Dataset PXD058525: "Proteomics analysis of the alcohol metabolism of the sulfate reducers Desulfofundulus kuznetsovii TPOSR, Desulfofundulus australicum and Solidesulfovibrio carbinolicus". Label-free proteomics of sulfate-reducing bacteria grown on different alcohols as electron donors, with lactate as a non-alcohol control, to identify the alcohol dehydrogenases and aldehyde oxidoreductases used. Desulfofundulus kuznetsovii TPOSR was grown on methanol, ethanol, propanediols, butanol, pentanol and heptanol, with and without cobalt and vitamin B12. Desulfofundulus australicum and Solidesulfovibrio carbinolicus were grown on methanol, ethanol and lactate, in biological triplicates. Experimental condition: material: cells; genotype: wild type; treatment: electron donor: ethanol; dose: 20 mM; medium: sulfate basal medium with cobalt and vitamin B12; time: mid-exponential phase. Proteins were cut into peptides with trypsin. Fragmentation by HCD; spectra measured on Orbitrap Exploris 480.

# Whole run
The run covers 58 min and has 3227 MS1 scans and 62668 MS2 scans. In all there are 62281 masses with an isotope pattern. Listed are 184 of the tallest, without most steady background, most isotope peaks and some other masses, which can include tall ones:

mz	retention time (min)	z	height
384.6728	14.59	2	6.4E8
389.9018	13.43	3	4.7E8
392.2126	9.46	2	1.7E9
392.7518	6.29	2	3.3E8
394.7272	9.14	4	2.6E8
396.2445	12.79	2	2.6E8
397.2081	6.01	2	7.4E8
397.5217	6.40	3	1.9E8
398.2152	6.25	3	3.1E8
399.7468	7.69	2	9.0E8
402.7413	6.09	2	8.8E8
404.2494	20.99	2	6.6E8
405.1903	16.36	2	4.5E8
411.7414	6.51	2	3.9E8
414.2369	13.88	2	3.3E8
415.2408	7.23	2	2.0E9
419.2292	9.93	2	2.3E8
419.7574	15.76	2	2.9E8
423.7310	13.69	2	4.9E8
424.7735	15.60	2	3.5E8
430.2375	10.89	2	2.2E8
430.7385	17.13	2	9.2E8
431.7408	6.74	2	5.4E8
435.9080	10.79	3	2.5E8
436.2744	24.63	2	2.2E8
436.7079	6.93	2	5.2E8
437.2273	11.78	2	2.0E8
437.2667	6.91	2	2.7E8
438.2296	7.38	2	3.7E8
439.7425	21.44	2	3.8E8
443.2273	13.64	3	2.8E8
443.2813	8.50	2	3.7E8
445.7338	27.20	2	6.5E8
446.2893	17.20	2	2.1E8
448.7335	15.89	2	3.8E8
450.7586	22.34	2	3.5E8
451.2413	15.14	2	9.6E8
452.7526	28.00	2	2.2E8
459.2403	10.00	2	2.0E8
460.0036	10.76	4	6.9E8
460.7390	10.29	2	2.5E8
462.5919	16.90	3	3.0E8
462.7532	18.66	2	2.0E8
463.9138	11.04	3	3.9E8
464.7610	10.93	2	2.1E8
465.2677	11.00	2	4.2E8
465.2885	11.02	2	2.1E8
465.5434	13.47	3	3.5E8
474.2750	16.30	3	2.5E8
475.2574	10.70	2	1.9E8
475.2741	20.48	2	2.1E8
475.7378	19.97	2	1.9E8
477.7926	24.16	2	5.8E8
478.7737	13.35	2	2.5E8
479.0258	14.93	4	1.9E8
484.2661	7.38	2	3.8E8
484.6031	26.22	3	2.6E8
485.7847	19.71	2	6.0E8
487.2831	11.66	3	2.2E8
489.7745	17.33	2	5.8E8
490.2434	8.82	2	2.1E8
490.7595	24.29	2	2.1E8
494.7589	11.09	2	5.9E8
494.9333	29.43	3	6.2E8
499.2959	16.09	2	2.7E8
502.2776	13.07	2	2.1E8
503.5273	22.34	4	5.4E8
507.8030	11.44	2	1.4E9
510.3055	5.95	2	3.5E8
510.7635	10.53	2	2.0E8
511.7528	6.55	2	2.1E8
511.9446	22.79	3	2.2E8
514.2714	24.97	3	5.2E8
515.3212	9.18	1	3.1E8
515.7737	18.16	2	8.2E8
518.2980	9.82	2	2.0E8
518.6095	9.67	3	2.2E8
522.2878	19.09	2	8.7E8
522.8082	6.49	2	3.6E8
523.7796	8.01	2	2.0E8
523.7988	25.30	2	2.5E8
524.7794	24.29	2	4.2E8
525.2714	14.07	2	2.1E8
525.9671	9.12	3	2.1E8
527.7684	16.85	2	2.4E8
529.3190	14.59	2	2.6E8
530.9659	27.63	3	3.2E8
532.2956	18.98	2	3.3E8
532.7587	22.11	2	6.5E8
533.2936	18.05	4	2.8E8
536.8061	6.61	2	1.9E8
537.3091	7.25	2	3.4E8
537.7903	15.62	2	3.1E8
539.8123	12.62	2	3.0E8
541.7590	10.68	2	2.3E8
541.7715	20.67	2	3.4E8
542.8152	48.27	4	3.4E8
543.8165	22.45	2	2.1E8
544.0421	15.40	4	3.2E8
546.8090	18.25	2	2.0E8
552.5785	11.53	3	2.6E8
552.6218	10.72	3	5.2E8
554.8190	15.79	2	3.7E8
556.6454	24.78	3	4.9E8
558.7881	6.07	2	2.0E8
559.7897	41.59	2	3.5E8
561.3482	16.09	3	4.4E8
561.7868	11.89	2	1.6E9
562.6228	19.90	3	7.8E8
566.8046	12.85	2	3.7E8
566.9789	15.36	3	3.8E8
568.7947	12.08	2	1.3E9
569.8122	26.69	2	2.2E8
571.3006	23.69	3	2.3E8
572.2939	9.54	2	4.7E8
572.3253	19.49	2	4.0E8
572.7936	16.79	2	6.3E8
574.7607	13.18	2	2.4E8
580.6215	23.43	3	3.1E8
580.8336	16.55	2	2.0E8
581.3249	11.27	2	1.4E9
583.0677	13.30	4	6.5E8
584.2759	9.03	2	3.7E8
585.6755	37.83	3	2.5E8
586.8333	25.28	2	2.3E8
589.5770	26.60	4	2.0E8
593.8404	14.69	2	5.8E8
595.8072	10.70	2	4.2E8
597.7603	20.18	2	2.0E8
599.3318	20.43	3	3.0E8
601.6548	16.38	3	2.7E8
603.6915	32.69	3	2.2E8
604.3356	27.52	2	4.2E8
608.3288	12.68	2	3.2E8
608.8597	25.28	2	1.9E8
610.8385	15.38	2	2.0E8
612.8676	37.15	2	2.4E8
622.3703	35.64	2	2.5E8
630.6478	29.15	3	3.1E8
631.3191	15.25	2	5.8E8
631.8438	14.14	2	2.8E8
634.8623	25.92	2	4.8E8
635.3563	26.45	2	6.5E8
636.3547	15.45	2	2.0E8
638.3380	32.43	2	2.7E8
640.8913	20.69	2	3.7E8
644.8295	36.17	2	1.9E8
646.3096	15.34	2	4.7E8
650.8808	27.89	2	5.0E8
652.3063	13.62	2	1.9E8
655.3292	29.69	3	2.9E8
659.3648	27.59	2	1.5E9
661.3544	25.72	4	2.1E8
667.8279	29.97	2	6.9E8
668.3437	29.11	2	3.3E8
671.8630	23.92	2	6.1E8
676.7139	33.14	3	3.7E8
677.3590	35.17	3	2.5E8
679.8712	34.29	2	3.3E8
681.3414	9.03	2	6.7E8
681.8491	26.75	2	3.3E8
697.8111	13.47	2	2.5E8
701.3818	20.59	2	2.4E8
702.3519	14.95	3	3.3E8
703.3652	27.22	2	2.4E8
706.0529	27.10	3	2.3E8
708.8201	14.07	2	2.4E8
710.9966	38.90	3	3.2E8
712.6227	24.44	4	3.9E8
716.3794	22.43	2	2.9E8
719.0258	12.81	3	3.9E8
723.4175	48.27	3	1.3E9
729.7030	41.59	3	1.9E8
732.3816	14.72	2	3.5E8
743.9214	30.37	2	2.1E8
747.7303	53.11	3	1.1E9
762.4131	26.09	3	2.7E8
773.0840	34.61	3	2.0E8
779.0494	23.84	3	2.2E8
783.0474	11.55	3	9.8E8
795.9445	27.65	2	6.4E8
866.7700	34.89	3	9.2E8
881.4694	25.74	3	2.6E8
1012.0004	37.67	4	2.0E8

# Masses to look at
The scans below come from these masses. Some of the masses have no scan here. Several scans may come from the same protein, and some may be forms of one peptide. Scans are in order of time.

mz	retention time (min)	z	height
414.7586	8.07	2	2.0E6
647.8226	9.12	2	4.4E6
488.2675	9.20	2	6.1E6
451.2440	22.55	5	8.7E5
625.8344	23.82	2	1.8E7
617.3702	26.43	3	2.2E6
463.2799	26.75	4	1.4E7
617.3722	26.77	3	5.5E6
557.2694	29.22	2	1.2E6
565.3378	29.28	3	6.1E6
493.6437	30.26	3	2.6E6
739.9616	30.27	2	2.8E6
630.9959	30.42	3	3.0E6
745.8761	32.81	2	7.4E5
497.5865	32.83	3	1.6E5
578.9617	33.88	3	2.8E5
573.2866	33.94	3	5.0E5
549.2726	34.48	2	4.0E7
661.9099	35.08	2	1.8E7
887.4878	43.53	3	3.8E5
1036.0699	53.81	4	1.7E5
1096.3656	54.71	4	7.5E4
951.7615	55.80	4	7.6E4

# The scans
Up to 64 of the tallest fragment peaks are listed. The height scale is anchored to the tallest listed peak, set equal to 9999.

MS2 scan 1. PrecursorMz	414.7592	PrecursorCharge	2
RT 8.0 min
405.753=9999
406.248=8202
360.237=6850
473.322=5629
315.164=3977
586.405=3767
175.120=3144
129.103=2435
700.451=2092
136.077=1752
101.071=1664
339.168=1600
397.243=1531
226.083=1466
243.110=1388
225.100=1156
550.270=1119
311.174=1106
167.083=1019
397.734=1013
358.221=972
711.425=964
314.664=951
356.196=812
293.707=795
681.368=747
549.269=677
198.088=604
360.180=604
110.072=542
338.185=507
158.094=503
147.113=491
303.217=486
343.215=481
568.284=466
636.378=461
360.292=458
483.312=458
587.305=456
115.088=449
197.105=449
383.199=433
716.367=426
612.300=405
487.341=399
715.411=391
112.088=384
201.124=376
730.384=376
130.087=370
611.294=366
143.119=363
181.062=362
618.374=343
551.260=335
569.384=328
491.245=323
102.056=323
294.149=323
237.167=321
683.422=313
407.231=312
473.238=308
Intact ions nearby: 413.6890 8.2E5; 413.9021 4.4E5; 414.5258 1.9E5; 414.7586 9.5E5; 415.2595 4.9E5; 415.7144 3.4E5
Best match: QNLLGKR
Reliability: high, 98%
Source protein: DNA-directed RNA polymerase subunit beta' (rpoC, A0A4P6HIE3, Solidesulfovibrio carbinolicus)
Fragment annotation: 101.071 = a1; 112.088 = immonium R-NH3; 158.094 = y1-NH3; 175.120 = y1; 225.100 = b2-H2O; 226.083 = b2-NH3; 237.167 = y4(2+); 243.110 = b2; 293.707 = y5(2+); 303.217 = y2; 338.185 = b3-H2O; 339.168 = b3-NH3; 343.215 = y3-NH3; 356.196 = b3; 360.237 = y3; 405.753 = precursor-H2O(2+); 406.248 = precursor-NH3(2+); 473.322 = y4; 569.384 = y5-NH3; 586.405 = y5; 636.378 = b6-H2O; 683.422 = y6-NH3; 700.451 = y6

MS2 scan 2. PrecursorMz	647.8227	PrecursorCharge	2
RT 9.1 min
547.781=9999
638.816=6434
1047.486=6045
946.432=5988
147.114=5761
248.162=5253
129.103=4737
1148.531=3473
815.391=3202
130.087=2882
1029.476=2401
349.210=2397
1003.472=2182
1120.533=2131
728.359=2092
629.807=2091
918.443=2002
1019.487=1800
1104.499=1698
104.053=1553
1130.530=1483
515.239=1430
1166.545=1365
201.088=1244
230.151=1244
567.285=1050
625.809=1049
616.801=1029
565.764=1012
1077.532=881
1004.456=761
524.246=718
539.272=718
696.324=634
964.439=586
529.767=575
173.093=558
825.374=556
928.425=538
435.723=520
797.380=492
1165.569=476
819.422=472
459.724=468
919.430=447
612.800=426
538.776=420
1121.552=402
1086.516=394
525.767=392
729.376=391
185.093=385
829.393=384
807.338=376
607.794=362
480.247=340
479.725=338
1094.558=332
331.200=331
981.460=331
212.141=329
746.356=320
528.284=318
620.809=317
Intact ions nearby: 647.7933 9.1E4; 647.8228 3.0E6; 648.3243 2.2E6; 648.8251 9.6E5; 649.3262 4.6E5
Best match: AELREESMTTK
Reliability: high, 99%
Source protein: DNA-directed RNA polymerase subunit beta' (rpoC, A0A4P6HIE3, Solidesulfovibrio carbinolicus)
Fragment annotation: 104.053 = immonium M; 129.103 = y1-H2O; 130.087 = y1-NH3; 147.114 = y1; 173.093 = a2; 201.088 = b2; 230.151 = y2-H2O; 248.162 = y2; 331.200 = y3-H2O; 349.210 = y3; 480.247 = y4; 515.239 = b9-H2O(2+); 524.246 = b9(2+); 528.284 = internal ELRE; 538.776 = y9-H2O(2+); 539.272 = y9-NH3(2+); 547.781 = y9(2+); 565.764 = b10-H2O(2+); 567.285 = y5; 638.816 = precursor-H2O(2+); 696.324 = y6; 728.359 = b6; 797.380 = b7-H2O; 815.391 = b7; 825.374 = y7; 918.443 = a8; 928.425 = b8-H2O; 946.432 = b8; 964.439 = y8-NH3; 981.460 = y8; 1019.487 = a9; 1029.476 = b9-H2O; 1047.486 = b9; 1077.532 = y9-NH3; 1094.558 = y9; 1120.533 = a10; 1130.530 = b10-H2O; 1148.531 = b10

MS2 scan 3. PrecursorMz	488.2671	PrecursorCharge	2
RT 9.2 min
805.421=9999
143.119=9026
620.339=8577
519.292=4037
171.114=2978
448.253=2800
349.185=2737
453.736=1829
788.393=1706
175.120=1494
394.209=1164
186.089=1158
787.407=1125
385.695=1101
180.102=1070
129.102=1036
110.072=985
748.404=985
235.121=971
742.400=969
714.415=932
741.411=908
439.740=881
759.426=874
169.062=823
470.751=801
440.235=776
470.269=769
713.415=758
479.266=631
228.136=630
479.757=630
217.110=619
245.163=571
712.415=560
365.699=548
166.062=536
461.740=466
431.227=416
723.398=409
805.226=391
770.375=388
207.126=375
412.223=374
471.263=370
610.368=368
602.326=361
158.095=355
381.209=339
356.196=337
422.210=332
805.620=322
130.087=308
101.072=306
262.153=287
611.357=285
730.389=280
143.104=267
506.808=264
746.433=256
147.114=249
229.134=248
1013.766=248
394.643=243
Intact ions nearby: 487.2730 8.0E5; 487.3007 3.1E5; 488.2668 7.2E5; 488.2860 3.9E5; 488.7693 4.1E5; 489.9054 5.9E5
Best match: GIGQTAVSSR
Reliability: high, 99%
Source protein: DNA-directed RNA polymerase subunit beta' (rpoC, A0A4P6HIE3, Solidesulfovibrio carbinolicus)
Fragment annotation: 101.072 = immonium Q; 143.119 = a2; 158.095 = y1-NH3; 171.114 = b2; 175.120 = y1; 186.089 = internal GQ; 228.136 = b3; 262.153 = y2; 349.185 = y3; 356.196 = b4; 365.699 = y7-H2O(2+); 394.209 = y8-H2O(2+); 431.227 = y4-NH3; 448.253 = y4; 479.266 = precursor-H2O(2+); 479.757 = precursor-NH3(2+); 519.292 = y5; 602.326 = y6-H2O; 620.339 = y6; 730.389 = y7-H2O; 748.404 = y7; 787.407 = y8-H2O; 788.393 = y8-NH3; 805.421 = y8

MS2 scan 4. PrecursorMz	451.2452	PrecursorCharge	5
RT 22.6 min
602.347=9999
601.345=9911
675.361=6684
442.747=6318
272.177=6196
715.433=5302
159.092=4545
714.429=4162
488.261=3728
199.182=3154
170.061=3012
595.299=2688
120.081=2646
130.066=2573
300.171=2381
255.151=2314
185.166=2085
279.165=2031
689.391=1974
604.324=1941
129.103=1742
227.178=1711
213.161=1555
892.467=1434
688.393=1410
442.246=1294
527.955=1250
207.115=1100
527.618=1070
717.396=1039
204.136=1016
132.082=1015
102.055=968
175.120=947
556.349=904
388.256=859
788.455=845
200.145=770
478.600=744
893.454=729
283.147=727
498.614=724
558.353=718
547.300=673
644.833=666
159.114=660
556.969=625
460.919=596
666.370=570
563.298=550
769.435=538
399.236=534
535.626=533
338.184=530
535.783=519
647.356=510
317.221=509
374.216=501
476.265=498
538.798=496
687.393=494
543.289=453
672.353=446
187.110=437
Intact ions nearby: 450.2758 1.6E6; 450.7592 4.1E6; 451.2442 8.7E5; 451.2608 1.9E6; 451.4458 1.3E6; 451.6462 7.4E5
Best match: IREWSFGEVKKPETINYR
Reliability: fairly high, 90%
Source protein: DNA-directed RNA polymerase subunit beta' (rpoC, A0A4P6HIE3, Solidesulfovibrio carbinolicus)
Fragment annotation: 102.055 = immonium E; 120.081 = immonium F; 159.092 = immonium W; 175.120 = y1; 338.184 = y2; 399.236 = b3; 478.600 = y12(3+); 527.618 = y13(3+); 527.955 = y13(3+) iso1; 547.300 = y4-H2O; 563.298 = b14(3+); 666.370 = y5; 672.353 = b5; 717.396 = y12(2+); 892.467 = y7
Probable co-eluting peptide: WLINQAR (2+, m/z 450.76): 300.171 = b2; 374.216 = y3; 488.261 = y4; 601.345 = y5; 714.429 = y6

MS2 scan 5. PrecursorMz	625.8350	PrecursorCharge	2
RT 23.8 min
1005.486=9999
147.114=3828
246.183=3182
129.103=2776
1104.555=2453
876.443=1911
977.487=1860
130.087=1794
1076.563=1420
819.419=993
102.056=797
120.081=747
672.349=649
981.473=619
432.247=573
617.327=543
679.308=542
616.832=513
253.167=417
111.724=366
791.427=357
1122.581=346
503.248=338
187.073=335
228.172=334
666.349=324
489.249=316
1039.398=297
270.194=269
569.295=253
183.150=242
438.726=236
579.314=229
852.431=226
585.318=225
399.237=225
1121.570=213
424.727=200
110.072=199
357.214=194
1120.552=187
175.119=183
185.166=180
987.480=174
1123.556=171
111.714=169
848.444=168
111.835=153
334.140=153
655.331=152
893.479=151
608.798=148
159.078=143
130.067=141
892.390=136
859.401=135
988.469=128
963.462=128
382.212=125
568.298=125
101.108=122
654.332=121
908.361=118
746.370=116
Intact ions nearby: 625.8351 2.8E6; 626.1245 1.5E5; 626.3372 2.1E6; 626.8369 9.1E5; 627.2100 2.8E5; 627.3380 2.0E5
Best match: IREWSFGEVK
Reliability: high, 99%
Source protein: DNA-directed RNA polymerase subunit beta' (rpoC, A0A4P6HIE3, Solidesulfovibrio carbinolicus)
Fragment annotation: 101.108 = immonium K; 102.056 = immonium E; 120.081 = immonium F; 129.103 = y1-H2O; 130.087 = y1-NH3; 147.114 = y1; 159.078 = internal GE-CO; 187.073 = internal GE; 228.172 = y2-H2O; 246.183 = y2; 253.167 = b2-NH3; 270.194 = b2; 334.140 = internal FGE; 357.214 = y3-H2O; 382.212 = b3-NH3; 399.237 = b3; 432.247 = y4; 438.726 = b7(2+); 503.248 = b8(2+); 569.295 = y9(2+); 579.314 = y5; 585.318 = b4; 616.832 = precursor-H2O(2+); 617.327 = precursor-NH3(2+); 666.349 = y6; 672.349 = b5; 791.427 = a6; 819.419 = b6; 848.444 = a7; 852.431 = y7; 876.443 = b7; 963.462 = y8-H2O; 977.487 = a8; 981.473 = y8; 987.480 = b8-H2O; 1005.486 = b8; 1076.563 = a9; 1104.555 = b9; 1120.552 = y9-NH3

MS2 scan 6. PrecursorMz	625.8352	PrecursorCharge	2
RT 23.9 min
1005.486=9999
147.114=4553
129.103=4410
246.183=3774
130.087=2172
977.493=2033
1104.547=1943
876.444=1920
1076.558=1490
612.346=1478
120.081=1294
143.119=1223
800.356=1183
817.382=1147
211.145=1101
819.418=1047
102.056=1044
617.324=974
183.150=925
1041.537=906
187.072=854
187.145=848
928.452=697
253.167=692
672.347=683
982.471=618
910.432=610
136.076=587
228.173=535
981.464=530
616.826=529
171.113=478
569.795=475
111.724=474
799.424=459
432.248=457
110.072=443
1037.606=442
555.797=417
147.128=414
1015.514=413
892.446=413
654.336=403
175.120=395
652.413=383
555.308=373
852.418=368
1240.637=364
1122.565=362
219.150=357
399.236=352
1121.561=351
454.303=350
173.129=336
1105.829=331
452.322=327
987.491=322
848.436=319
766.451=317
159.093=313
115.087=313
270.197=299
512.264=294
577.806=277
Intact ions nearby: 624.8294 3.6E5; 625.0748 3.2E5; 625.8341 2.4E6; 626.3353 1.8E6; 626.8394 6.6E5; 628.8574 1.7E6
The same precursor as scan 5 and at about the same time. Shared peaks include that scan's b7, b8, b9, y1, y2, y4, y7 and y8.
Best match: IREWSFGEVK
Reliability: high, 99%
Source protein: DNA-directed RNA polymerase subunit beta' (rpoC, A0A4P6HIE3, Solidesulfovibrio carbinolicus)
Fragment annotation: 102.056 = immonium E; 120.081 = immonium F; 129.103 = y1-H2O; 130.087 = y1-NH3; 147.114 = y1; 159.093 = immonium W; 187.072 = internal GE; 228.173 = y2-H2O; 246.183 = y2; 253.167 = b2-NH3; 270.197 = b2; 399.236 = b3; 432.248 = y4; 616.826 = precursor-H2O(2+); 617.324 = precursor-NH3(2+); 654.336 = b5-H2O; 672.347 = b5; 819.418 = b6; 852.418 = y7; 876.444 = b7; 977.493 = a8; 981.464 = y8; 982.471 = y8 iso1; 1005.486 = b8; 1076.558 = a9; 1104.547 = b9

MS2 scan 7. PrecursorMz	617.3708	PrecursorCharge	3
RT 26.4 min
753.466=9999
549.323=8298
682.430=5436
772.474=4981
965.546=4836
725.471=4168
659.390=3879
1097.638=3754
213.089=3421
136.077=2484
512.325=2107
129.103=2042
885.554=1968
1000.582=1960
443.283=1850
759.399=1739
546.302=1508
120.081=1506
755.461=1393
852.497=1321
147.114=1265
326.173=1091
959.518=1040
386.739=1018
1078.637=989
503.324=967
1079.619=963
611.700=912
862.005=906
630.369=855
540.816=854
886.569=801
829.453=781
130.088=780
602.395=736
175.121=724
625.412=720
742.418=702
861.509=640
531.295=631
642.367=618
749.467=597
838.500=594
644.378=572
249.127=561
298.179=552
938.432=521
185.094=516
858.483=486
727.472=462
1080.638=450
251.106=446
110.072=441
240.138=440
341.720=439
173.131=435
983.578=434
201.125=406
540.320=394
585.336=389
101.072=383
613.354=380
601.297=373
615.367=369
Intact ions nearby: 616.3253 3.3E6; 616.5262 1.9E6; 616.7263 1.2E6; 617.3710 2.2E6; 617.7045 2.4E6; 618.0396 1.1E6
Best match: RLIELGAPDIIIRNEK
Reliability: high, 99%
Source protein: DNA-directed RNA polymerase subunit beta' (rpoC, A0A4P6HIE3, Solidesulfovibrio carbinolicus)
Fragment annotation: 129.103 = y1-H2O; 130.088 = y1-NH3; 147.114 = y1; 185.094 = internal PD-CO; 213.089 = internal PD; 326.173 = internal PDI; 341.720 = b6(2+); 386.739 = y6(2+); 443.283 = y7(2+); 512.325 = b4; 540.320 = y9-H2O(2+); 540.816 = y9-NH3(2+); 546.302 = y4; 549.323 = y9(2+); 611.700 = precursor-NH3(3+); 613.354 = y11(2+); 625.412 = b5; 642.367 = y5-NH3; 659.390 = y5; 682.430 = b6; 725.471 = a7; 753.466 = b7; 772.474 = y6; 838.500 = y15-H2O(2+); 852.497 = b15(2+); 885.554 = y7; 965.546 = b9; 1000.582 = y8; 1078.637 = b10; 1079.619 = y9-H2O; 1097.638 = y9

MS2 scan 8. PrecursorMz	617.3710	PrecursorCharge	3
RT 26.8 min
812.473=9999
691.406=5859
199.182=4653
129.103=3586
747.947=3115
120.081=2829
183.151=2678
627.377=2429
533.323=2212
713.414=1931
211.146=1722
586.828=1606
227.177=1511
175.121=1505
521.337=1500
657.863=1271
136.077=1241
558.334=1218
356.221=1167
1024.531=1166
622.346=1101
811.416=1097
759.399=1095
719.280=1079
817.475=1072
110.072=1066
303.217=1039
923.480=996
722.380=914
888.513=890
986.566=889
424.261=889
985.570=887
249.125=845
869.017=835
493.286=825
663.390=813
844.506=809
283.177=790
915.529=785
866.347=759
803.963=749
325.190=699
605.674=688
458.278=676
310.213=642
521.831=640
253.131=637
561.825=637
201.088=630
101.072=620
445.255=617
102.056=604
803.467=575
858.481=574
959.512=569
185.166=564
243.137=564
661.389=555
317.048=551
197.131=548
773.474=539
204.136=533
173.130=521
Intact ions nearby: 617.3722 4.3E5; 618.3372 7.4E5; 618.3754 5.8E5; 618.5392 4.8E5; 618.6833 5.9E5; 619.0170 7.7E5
Best match: LIELGAPDIIIRNEKR
Reliability: high, 99%
Source protein: DNA-directed RNA polymerase subunit beta' (rpoC, A0A4P6HIE3, Solidesulfovibrio carbinolicus)
Fragment annotation: 102.056 = immonium E; 175.121 = y1; 199.182 = a2; 227.177 = b2; 243.137 = internal IE; 303.217 = y2; 356.221 = b3; 521.337 = y8(2+); 627.377 = y10(2+); 691.406 = y12(2+); 747.947 = y13(2+); 803.467 = y14-H2O(2+); 803.963 = y14-NH3(2+); 812.473 = y14(2+); 869.017 = y15(2+)

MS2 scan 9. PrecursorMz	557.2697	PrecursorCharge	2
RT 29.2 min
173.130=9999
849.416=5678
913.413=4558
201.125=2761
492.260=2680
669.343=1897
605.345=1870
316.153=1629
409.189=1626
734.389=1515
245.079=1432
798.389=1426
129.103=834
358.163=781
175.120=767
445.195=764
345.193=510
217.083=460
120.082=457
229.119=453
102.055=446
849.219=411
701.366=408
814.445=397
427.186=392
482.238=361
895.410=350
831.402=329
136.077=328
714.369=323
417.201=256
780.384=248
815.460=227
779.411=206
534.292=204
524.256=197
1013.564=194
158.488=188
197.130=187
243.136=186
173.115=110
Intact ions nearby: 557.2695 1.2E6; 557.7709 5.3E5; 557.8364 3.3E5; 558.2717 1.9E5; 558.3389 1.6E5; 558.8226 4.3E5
Best match: SLDELFSM[Oxidation]R
Reliability: high, 99%
Source protein: DNA-directed RNA polymerase subunit beta' (rpoC, A0A4P6HIE3, Solidesulfovibrio carbinolicus)
Fragment annotation: 102.055 = immonium E; 120.082 = immonium F; 173.130 = a2; 175.120 = y1; 201.125 = b2; 217.083 = internal DE-CO; 229.119 = internal LD; 243.136 = internal EL; 245.079 = internal DE; 316.153 = b3; 345.193 = y3-CH4SO; 358.163 = internal LDE; 409.189 = y3; 417.201 = a4; 427.186 = b4-H2O; 445.195 = b4; 492.260 = y4-CH4SO; 605.345 = y5-CH4SO; 669.343 = y5; 734.389 = y6-CH4SO; 780.384 = y6-H2O; 798.389 = y6; 849.416 = y7-CH4SO; 895.410 = y7-H2O; 913.413 = y7

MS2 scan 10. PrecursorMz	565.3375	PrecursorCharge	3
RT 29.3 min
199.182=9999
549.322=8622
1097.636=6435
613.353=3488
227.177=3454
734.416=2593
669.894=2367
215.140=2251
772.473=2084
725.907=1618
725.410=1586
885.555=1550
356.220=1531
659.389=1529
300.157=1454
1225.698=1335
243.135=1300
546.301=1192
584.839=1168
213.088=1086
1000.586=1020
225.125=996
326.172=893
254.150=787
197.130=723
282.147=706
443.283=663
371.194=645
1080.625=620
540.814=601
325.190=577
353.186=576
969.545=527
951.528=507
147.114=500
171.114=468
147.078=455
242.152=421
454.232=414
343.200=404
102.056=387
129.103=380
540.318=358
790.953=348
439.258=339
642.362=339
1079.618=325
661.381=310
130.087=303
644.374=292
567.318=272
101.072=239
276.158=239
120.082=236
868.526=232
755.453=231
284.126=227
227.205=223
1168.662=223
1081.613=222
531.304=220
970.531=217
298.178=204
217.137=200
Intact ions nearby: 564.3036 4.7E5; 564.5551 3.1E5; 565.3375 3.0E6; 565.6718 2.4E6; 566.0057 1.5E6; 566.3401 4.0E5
Relative to scan 7, the neutral mass is about 156.10 Da lighter. The peaks in common include that scan's y5, y6, y7, y7(2+), y8, y9, y9(2+) and y11(2+). Moved by the same mass: that scan's b4 to 356.220 (b3 here).
Best match: LIELGAPDIIIRNEK
Reliability: high, 99%
Source protein: DNA-directed RNA polymerase subunit beta' (rpoC, A0A4P6HIE3, Solidesulfovibrio carbinolicus)
Fragment annotation: 102.056 = immonium E; 129.103 = y1-H2O; 130.087 = y1-NH3; 147.114 = y1; 171.114 = internal LG; 199.182 = a2; 213.088 = internal PD; 215.140 = internal IE-CO; 225.125 = internal IE-H2O; 227.177 = b2; 242.152 = internal LGA; 243.135 = internal IE; 276.158 = y2; 282.147 = internal ELG-H2O; 284.126 = internal APD; 300.157 = internal ELG; 326.172 = internal PDI; 356.220 = b3; 371.194 = internal ELGA; 439.258 = internal PDII; 443.283 = y7(2+); 540.318 = y9-H2O(2+); 540.814 = y9-NH3(2+); 546.301 = y4; 549.322 = y9(2+); 584.839 = y10(2+); 613.353 = y11(2+); 642.362 = y5-NH3; 659.389 = y5; 661.381 = y12-NH3(2+); 669.894 = y12(2+); 725.410 = y13-H2O(2+); 725.907 = y13-NH3(2+); 734.416 = y13(2+); 755.453 = y6-NH3; 772.473 = y6; 790.953 = y14(2+); 868.526 = y7-NH3; 885.555 = y7; 1000.586 = y8; 1079.618 = y9-H2O; 1097.636 = y9; 1168.662 = y10; 1225.698 = y11

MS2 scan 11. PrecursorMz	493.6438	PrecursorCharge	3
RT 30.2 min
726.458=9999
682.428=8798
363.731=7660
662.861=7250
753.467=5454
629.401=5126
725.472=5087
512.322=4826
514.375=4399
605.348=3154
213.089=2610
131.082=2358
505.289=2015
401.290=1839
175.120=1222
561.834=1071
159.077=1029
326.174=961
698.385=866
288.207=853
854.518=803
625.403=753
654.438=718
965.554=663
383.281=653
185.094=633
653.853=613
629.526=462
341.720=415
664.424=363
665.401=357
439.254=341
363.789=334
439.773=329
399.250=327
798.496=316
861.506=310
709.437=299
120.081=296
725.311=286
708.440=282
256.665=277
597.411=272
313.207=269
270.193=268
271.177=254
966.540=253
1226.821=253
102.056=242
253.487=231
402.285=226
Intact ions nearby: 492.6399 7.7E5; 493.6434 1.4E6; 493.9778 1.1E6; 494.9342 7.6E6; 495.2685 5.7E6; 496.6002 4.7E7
Against scan 7, the neutral mass is about 371.18 Da lighter. The peaks in common include that scan's b4, b5, b6, b6(2+), b7 and b9. Moved by the same mass: that scan's y4 to 175.120 (y1 here), y5 to 288.207 (y2 here), y6 to 401.290 (y3 here), y7 to 514.375 (y4 here), y8 to 629.401 (y5 here).
Best match: RLIELGAPDIIIR
Reliability: high, 99%
Source protein: DNA-directed RNA polymerase subunit beta' (rpoC, A0A4P6HIE3, Solidesulfovibrio carbinolicus)
Fragment annotation: 102.056 = immonium E; 175.120 = y1; 185.094 = internal PD-CO; 213.089 = internal PD; 256.665 = b4(2+); 270.193 = b2; 271.177 = y2-NH3; 288.207 = y2; 313.207 = b5(2+); 326.174 = internal PDI; 341.720 = b6(2+); 363.731 = y6(2+); 383.281 = b3; 399.250 = y7(2+); 401.290 = y3; 512.322 = b4; 514.375 = y4; 597.411 = a5; 625.403 = b5; 629.401 = y5; 654.438 = a6; 664.424 = b6-H2O; 665.401 = b6-NH3; 682.428 = b6; 708.440 = y6-H2O; 725.472 = a7; 726.458 = y6; 753.467 = b7; 854.518 = y8; 965.554 = b9

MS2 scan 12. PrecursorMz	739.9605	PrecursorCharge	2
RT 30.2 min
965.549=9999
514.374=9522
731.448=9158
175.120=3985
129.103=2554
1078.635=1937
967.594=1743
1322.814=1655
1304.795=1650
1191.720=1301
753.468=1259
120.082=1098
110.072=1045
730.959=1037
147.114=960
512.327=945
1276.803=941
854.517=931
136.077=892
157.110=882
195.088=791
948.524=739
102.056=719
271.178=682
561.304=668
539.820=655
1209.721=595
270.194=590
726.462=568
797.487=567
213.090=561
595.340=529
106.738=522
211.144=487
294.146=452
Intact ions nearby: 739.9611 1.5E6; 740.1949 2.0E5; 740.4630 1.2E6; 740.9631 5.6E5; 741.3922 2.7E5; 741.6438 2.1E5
The same neutral mass as scan 11, in a different charge state and at about the same time. The peaks in common include that scan's b2, b4, b7, b9, y1, y4, y6 and y8.
Best match: RLIELGAPDIIIR
Reliability: high, 99%
Source protein: DNA-directed RNA polymerase subunit beta' (rpoC, A0A4P6HIE3, Solidesulfovibrio carbinolicus)
Fragment annotation: 102.056 = immonium E; 157.110 = y1-H2O; 175.120 = y1; 213.090 = internal PD; 270.194 = b2; 271.178 = y2-NH3; 512.327 = b4; 514.374 = y4; 539.820 = b10(2+); 726.462 = y6; 730.959 = precursor-H2O(2+); 731.448 = precursor-NH3(2+); 753.468 = b7; 797.487 = y7; 854.517 = y8; 948.524 = b9-NH3; 965.549 = b9; 967.594 = y9; 1078.635 = b10; 1191.720 = b11; 1209.721 = y11; 1276.803 = a12; 1304.795 = b12; 1322.814 = y12

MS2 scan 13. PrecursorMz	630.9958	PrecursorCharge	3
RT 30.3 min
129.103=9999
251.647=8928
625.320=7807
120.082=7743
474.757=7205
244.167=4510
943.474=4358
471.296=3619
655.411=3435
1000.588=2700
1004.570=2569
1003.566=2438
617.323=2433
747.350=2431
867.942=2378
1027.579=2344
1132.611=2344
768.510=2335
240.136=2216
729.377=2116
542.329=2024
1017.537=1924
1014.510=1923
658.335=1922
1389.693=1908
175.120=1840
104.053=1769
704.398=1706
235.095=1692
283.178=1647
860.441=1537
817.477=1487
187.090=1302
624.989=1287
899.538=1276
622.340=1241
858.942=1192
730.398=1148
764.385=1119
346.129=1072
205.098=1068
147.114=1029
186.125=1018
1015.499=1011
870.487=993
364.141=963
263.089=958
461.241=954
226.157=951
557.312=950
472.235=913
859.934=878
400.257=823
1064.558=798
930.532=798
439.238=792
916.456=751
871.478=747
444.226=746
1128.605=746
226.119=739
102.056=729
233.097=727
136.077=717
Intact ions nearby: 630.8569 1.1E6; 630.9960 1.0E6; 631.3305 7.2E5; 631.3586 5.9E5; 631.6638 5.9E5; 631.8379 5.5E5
Best match: RMLQEAVDALFDNGRR
Reliability: high, 99%
Source protein: DNA-directed RNA polymerase subunit beta' (rpoC, A0A4P6HIE3, Solidesulfovibrio carbinolicus)
Fragment annotation: 102.056 = immonium E; 104.053 = immonium M; 120.082 = immonium F; 175.120 = y1; 251.647 = y4(2+); 439.238 = y7(2+); 472.235 = b8(2+); 474.757 = y8(2+); 617.323 = y5; 624.989 = precursor-H2O(3+); 625.320 = precursor-NH3(3+); 658.335 = b5; 729.377 = b6; 747.350 = y6-NH3; 764.385 = y6; 858.942 = b15(2+); 860.441 = y7-NH3; 867.942 = y15(2+); 943.474 = b8; 1014.510 = b9; 1389.693 = b12

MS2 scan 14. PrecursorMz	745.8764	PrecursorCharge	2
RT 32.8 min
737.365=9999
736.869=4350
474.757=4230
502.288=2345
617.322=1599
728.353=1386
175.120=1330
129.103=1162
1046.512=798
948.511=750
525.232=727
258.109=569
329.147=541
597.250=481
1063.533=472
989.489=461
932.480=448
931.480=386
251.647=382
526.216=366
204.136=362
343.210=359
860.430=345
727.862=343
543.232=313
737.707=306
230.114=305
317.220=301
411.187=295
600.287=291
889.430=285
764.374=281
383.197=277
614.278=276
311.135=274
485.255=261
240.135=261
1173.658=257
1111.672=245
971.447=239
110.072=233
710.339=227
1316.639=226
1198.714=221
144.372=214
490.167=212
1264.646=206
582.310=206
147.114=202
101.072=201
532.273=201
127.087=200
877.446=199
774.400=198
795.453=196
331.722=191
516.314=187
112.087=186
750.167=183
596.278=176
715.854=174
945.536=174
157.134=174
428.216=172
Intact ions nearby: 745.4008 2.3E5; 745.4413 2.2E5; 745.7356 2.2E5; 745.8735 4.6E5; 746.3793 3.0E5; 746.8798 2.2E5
Against scan 13, the neutral mass is about 400.23 Da lighter. Shared peaks include that scan's y1, y5, y6 and y8(2+). Shifted by that mass: scan 13's b5 to 258.109 (b2 here), b6 to 329.147 (b3 here), b9 to 614.278 (b6 here).
Best match: QEAVDALFDNGRR
Reliability: high, 99%
Source protein: DNA-directed RNA polymerase subunit beta' (rpoC, A0A4P6HIE3, Solidesulfovibrio carbinolicus)
Fragment annotation: 101.072 = a1; 112.087 = immonium R-NH3; 175.120 = y1; 230.114 = a2; 258.109 = b2; 311.135 = b3-H2O; 329.147 = b3; 411.187 = b4-NH3; 428.216 = b4; 474.757 = y8(2+); 485.255 = y4-NH3; 502.288 = y4; 525.232 = b5-H2O; 526.216 = b5-NH3; 532.273 = y9(2+); 543.232 = b5; 596.278 = b6-H2O; 597.250 = b6-NH3; 600.287 = y5-NH3; 614.278 = b6; 617.322 = y5; 710.339 = b7-NH3; 736.869 = precursor-H2O(2+); 737.365 = precursor-NH3(2+); 764.374 = y6; 860.430 = y7-NH3; 931.480 = y8-NH3; 932.480 = y8-NH3 iso1; 948.511 = y8; 971.447 = b9-H2O; 1046.512 = y9-NH3; 1063.533 = y9; 1316.639 = b12

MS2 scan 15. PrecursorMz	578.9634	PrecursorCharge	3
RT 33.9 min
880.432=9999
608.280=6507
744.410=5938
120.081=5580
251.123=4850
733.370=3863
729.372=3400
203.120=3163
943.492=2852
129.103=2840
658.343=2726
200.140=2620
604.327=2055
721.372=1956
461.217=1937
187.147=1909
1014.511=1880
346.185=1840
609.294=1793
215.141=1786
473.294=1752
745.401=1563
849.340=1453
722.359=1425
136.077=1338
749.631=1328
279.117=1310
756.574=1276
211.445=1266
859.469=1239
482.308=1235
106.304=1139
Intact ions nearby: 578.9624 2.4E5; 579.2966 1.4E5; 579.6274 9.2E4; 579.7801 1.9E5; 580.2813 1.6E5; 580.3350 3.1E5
Relative to scan 13, the neutral mass is about 156.10 Da lighter. Recurring here: that scan's b5, b6 and b9. Shifted by that mass: that scan's y5 to 461.217 (y4 here), y6 to 608.280 (y5 here).
Best match: RMLQEAVDALFDNGR
Reliability: fairly high, 90%
Source protein: DNA-directed RNA polymerase subunit beta' (rpoC, A0A4P6HIE3, Solidesulfovibrio carbinolicus)
Fragment annotation: 120.081 = immonium F; 346.185 = y3; 461.217 = y4; 608.280 = y5; 658.343 = b5; 721.372 = y6; 729.372 = b6; 1014.511 = b9

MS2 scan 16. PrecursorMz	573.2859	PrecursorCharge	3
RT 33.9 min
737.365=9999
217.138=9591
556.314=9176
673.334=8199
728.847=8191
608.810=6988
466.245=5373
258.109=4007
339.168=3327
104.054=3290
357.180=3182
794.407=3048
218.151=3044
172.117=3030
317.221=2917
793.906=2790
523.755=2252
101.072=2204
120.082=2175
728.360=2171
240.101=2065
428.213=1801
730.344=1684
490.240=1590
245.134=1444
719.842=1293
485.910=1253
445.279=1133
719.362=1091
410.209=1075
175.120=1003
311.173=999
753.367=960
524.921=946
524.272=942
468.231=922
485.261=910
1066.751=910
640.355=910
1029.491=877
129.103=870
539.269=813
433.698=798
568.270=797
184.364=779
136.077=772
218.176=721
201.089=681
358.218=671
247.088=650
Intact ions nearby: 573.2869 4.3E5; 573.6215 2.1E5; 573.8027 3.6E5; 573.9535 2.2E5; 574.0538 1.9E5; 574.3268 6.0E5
Best match: MLQEAVDALFDN[Ammonia-loss]GRR
Reliability: medium, 70%
Source protein: DNA-directed RNA polymerase subunit beta' (rpoC, A0A4P6HIE3, Solidesulfovibrio carbinolicus), if the peptide is right
Fragment annotation: 101.072 = immonium Q; 104.054 = immonium M; 120.082 = immonium F; 175.120 = y1; 201.089 = internal EA; 217.138 = a2; 240.101 = internal QE-H2O; 245.134 = b2; 258.109 = internal QE; 357.180 = internal AVDA; 466.245 = y8(2+); 468.231 = y4-NH3; 485.261 = y4; 523.755 = y9(2+); 608.810 = y11(2+); 673.334 = y12(2+); 728.360 = y13-H2O(2+); 728.847 = y13-NH3(2+); 737.365 = y13(2+); 793.906 = y14(2+); 794.407 = y14(2+) iso1; 1029.491 = y9-NH3

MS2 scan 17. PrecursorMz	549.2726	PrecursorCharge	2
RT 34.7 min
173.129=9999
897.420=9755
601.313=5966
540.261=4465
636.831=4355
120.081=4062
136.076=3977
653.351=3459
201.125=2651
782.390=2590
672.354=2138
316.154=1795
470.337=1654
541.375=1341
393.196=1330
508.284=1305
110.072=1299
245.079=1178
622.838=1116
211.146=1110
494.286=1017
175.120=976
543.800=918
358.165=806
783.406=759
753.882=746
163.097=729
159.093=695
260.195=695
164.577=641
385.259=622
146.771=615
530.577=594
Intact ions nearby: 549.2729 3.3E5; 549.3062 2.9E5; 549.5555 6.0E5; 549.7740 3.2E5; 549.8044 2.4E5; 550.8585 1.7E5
Relative to scan 9, this peptide measures about 15.99 Da lighter. Shared peaks include that scan's b2, b3 and y1. Moved by the same mass: scan 9's y3 to 393.196, y5 to 653.351, y6 to 782.390, y7 to 897.420.
Best match: SLDELFSMR
Reliability: high, 99%
Source protein: DNA-directed RNA polymerase subunit beta' (rpoC, A0A4P6HIE3, Solidesulfovibrio carbinolicus)
Fragment annotation: 120.081 = immonium F; 173.129 = a2; 175.120 = y1; 201.125 = b2; 245.079 = internal DE; 316.154 = b3; 358.165 = internal LDE; 393.196 = y3; 540.261 = y4; 653.351 = y5; 782.390 = y6; 897.420 = y7

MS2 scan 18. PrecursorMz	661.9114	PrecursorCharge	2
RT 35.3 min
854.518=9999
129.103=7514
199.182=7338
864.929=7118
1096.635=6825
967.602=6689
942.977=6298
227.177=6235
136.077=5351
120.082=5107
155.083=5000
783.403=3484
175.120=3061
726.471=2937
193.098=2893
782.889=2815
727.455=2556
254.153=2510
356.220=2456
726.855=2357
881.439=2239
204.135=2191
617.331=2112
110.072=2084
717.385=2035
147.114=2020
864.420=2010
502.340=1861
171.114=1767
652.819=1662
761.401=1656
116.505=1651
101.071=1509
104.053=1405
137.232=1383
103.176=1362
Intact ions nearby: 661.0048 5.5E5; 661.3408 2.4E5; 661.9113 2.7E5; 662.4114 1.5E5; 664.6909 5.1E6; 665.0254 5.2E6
Compared with scan 12, this peptide measures about 156.10 Da lighter. Shared peaks include scan 12's y1, y8 and y9. Moved by the same mass: that scan's b4 to 356.220 (b3 here).
Best match: LIELGAPDIIIR
Reliability: fairly high, 90%
Source protein: DNA-directed RNA polymerase subunit beta' (rpoC, A0A4P6HIE3, Solidesulfovibrio carbinolicus)
Fragment annotation: 175.120 = y1; 199.182 = a2; 227.177 = b2; 356.220 = b3; 854.518 = y8; 967.602 = y9; 1096.635 = y10

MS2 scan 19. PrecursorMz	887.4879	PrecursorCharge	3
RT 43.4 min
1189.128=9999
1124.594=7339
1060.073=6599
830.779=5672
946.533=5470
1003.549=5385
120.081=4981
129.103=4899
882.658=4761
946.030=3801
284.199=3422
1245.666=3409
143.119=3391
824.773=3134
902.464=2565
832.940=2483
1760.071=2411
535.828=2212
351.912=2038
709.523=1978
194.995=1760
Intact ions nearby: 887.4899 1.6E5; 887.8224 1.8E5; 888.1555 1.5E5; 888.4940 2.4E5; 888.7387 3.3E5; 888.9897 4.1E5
Best match: GLLEEIDLLTLRAELREESMTTK
Reliability: fairly high, 90%
Source protein: DNA-directed RNA polymerase subunit beta' (rpoC, A0A4P6HIE3, Solidesulfovibrio carbinolicus)
Fragment annotation: 129.103 = y1-H2O; 143.119 = a2; 284.199 = b3; 830.779 = y21(3+); 832.940 = y14(2+); 946.030 = y16(2+); 946.533 = y16(2+) iso1; 1003.549 = y17(2+); 1060.073 = y18(2+); 1124.594 = y19(2+); 1189.128 = y20(2+); 1245.666 = y21(2+)

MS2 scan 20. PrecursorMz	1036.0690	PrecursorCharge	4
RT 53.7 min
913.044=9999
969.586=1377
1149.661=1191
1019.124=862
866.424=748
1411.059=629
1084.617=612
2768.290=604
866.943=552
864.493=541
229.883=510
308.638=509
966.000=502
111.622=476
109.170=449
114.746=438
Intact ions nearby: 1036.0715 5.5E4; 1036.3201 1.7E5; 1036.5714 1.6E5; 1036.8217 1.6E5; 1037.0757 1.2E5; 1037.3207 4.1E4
Best match: VVEAFIESANKPEWMIMEVIPVIPPELRPLVPLDGGR
Reliability: low, 60%
Source protein: DNA-directed RNA polymerase subunit beta' (rpoC, A0A4P6HIE3, Solidesulfovibrio carbinolicus), if the peptide is right
Fragment annotation: 866.424 = b15(2+); 913.044 = y17(2+); 969.586 = y18(2+); 1019.124 = y19(2+)

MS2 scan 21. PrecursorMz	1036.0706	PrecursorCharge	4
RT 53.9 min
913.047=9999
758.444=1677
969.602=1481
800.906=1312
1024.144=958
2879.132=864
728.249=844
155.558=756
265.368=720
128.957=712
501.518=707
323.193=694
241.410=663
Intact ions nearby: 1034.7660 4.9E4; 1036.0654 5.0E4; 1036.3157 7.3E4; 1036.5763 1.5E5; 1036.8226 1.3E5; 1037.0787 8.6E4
Best match: VVEAFIESANKPEWMIMEVIPVIPPELRPLVPLDGGR
Reliability: low, 60%
Source protein: DNA-directed RNA polymerase subunit beta' (rpoC, A0A4P6HIE3, Solidesulfovibrio carbinolicus), if the peptide is right
Fragment annotation: 758.444 = y14(2+); 800.906 = b14(2+); 913.047 = y17(2+)

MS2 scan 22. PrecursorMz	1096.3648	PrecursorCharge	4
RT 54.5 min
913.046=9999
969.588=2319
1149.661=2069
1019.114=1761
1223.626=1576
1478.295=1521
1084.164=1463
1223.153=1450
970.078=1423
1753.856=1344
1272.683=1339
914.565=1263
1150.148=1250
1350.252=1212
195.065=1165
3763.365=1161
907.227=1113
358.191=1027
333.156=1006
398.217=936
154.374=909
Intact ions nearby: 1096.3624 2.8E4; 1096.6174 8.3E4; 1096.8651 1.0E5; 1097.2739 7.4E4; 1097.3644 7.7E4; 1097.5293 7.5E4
Best match: LKVVEAFIESANKPEWMIMEVIPVIPPELRPLVPLDGGR
Reliability: low, 60%
Source protein: DNA-directed RNA polymerase subunit beta' (rpoC, A0A4P6HIE3, Solidesulfovibrio carbinolicus), if the peptide is right
Fragment annotation: 913.046 = y17(2+); 969.588 = y18(2+); 1019.114 = y19(2+); 1223.153 = b21(2+)

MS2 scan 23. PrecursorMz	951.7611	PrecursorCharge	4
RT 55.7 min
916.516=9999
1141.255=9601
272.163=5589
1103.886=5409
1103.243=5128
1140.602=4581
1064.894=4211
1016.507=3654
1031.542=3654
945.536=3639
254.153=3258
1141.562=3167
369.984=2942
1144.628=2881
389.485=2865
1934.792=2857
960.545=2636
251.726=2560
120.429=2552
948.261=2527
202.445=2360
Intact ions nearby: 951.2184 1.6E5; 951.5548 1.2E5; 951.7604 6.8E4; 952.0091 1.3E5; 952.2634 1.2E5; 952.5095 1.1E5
Best match: IGTLLDMTMVDLEKVLYFDSYLVLDPKDTNLTK
Reliability: low, 60%
Source protein: DNA-directed RNA polymerase subunit beta' (rpoC, A0A4P6HIE3, Solidesulfovibrio carbinolicus), if the peptide is right
Fragment annotation: 254.153 = b3-H2O; 272.163 = b3; 916.516 = y8; 1031.542 = y9; 1140.602 = y29(3+); 1144.628 = y10

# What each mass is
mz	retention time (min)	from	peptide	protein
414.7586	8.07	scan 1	QNLLGKR	rpoC
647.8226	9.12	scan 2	AELREESMTTK	rpoC
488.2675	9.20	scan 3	GIGQTAVSSR	rpoC
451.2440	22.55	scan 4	IREWSFGEVKKPETINYR	rpoC
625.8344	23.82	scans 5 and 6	IREWSFGEVK	rpoC
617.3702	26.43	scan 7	RLIELGAPDIIIRNEK	rpoC
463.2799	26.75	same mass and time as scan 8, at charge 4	LIELGAPDIIIRNEKR	rpoC
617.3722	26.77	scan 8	LIELGAPDIIIRNEKR	rpoC
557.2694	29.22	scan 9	SLDELFSM[Oxidation]R	rpoC
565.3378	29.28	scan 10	LIELGAPDIIIRNEK	rpoC
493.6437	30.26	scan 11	RLIELGAPDIIIR	rpoC
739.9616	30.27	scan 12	RLIELGAPDIIIR	rpoC
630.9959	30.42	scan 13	RMLQEAVDALFDNGRR	rpoC
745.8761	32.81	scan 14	QEAVDALFDNGRR	rpoC
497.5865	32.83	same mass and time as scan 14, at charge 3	QEAVDALFDNGRR	rpoC
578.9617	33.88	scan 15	RMLQEAVDALFDNGR	rpoC
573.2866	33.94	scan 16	MLQEAVDALFDN[Ammonia-loss]GRR (uncertain)	rpoC, if the peptide is right
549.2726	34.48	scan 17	SLDELFSMR	rpoC
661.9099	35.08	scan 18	LIELGAPDIIIR	rpoC
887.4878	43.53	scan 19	GLLEEIDLLTLRAELREESMTTK	rpoC
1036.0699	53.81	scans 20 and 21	VVEAFIESANKPEWMIMEVIPVIPPELRPLVPLDGGR (uncertain)	rpoC, if the peptide is right
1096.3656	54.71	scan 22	LKVVEAFIESANKPEWMIMEVIPVIPPELRPLVPLDGGR (uncertain)	rpoC, if the peptide is right
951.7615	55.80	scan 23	IGTLLDMTMVDLEKVLYFDSYLVLDPKDTNLTK (uncertain)	rpoC, if the peptide is right

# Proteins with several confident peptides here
- Scans 1, 2, 3, 4, 5, 6, 7, 8, 9, 10, 11, 12, 13, 14, 15, 17, 18 and 19: 15 peptides of DNA-directed RNA polymerase subunit beta' (rpoC, A0A4P6HIE3, Solidesulfovibrio carbinolicus). These scans cover residues 2-20, 35-52, 194-216, 288-319 and 347-353 of its 1388 residues. Scans 16, 20, 21, 22 and 23 may belong here too.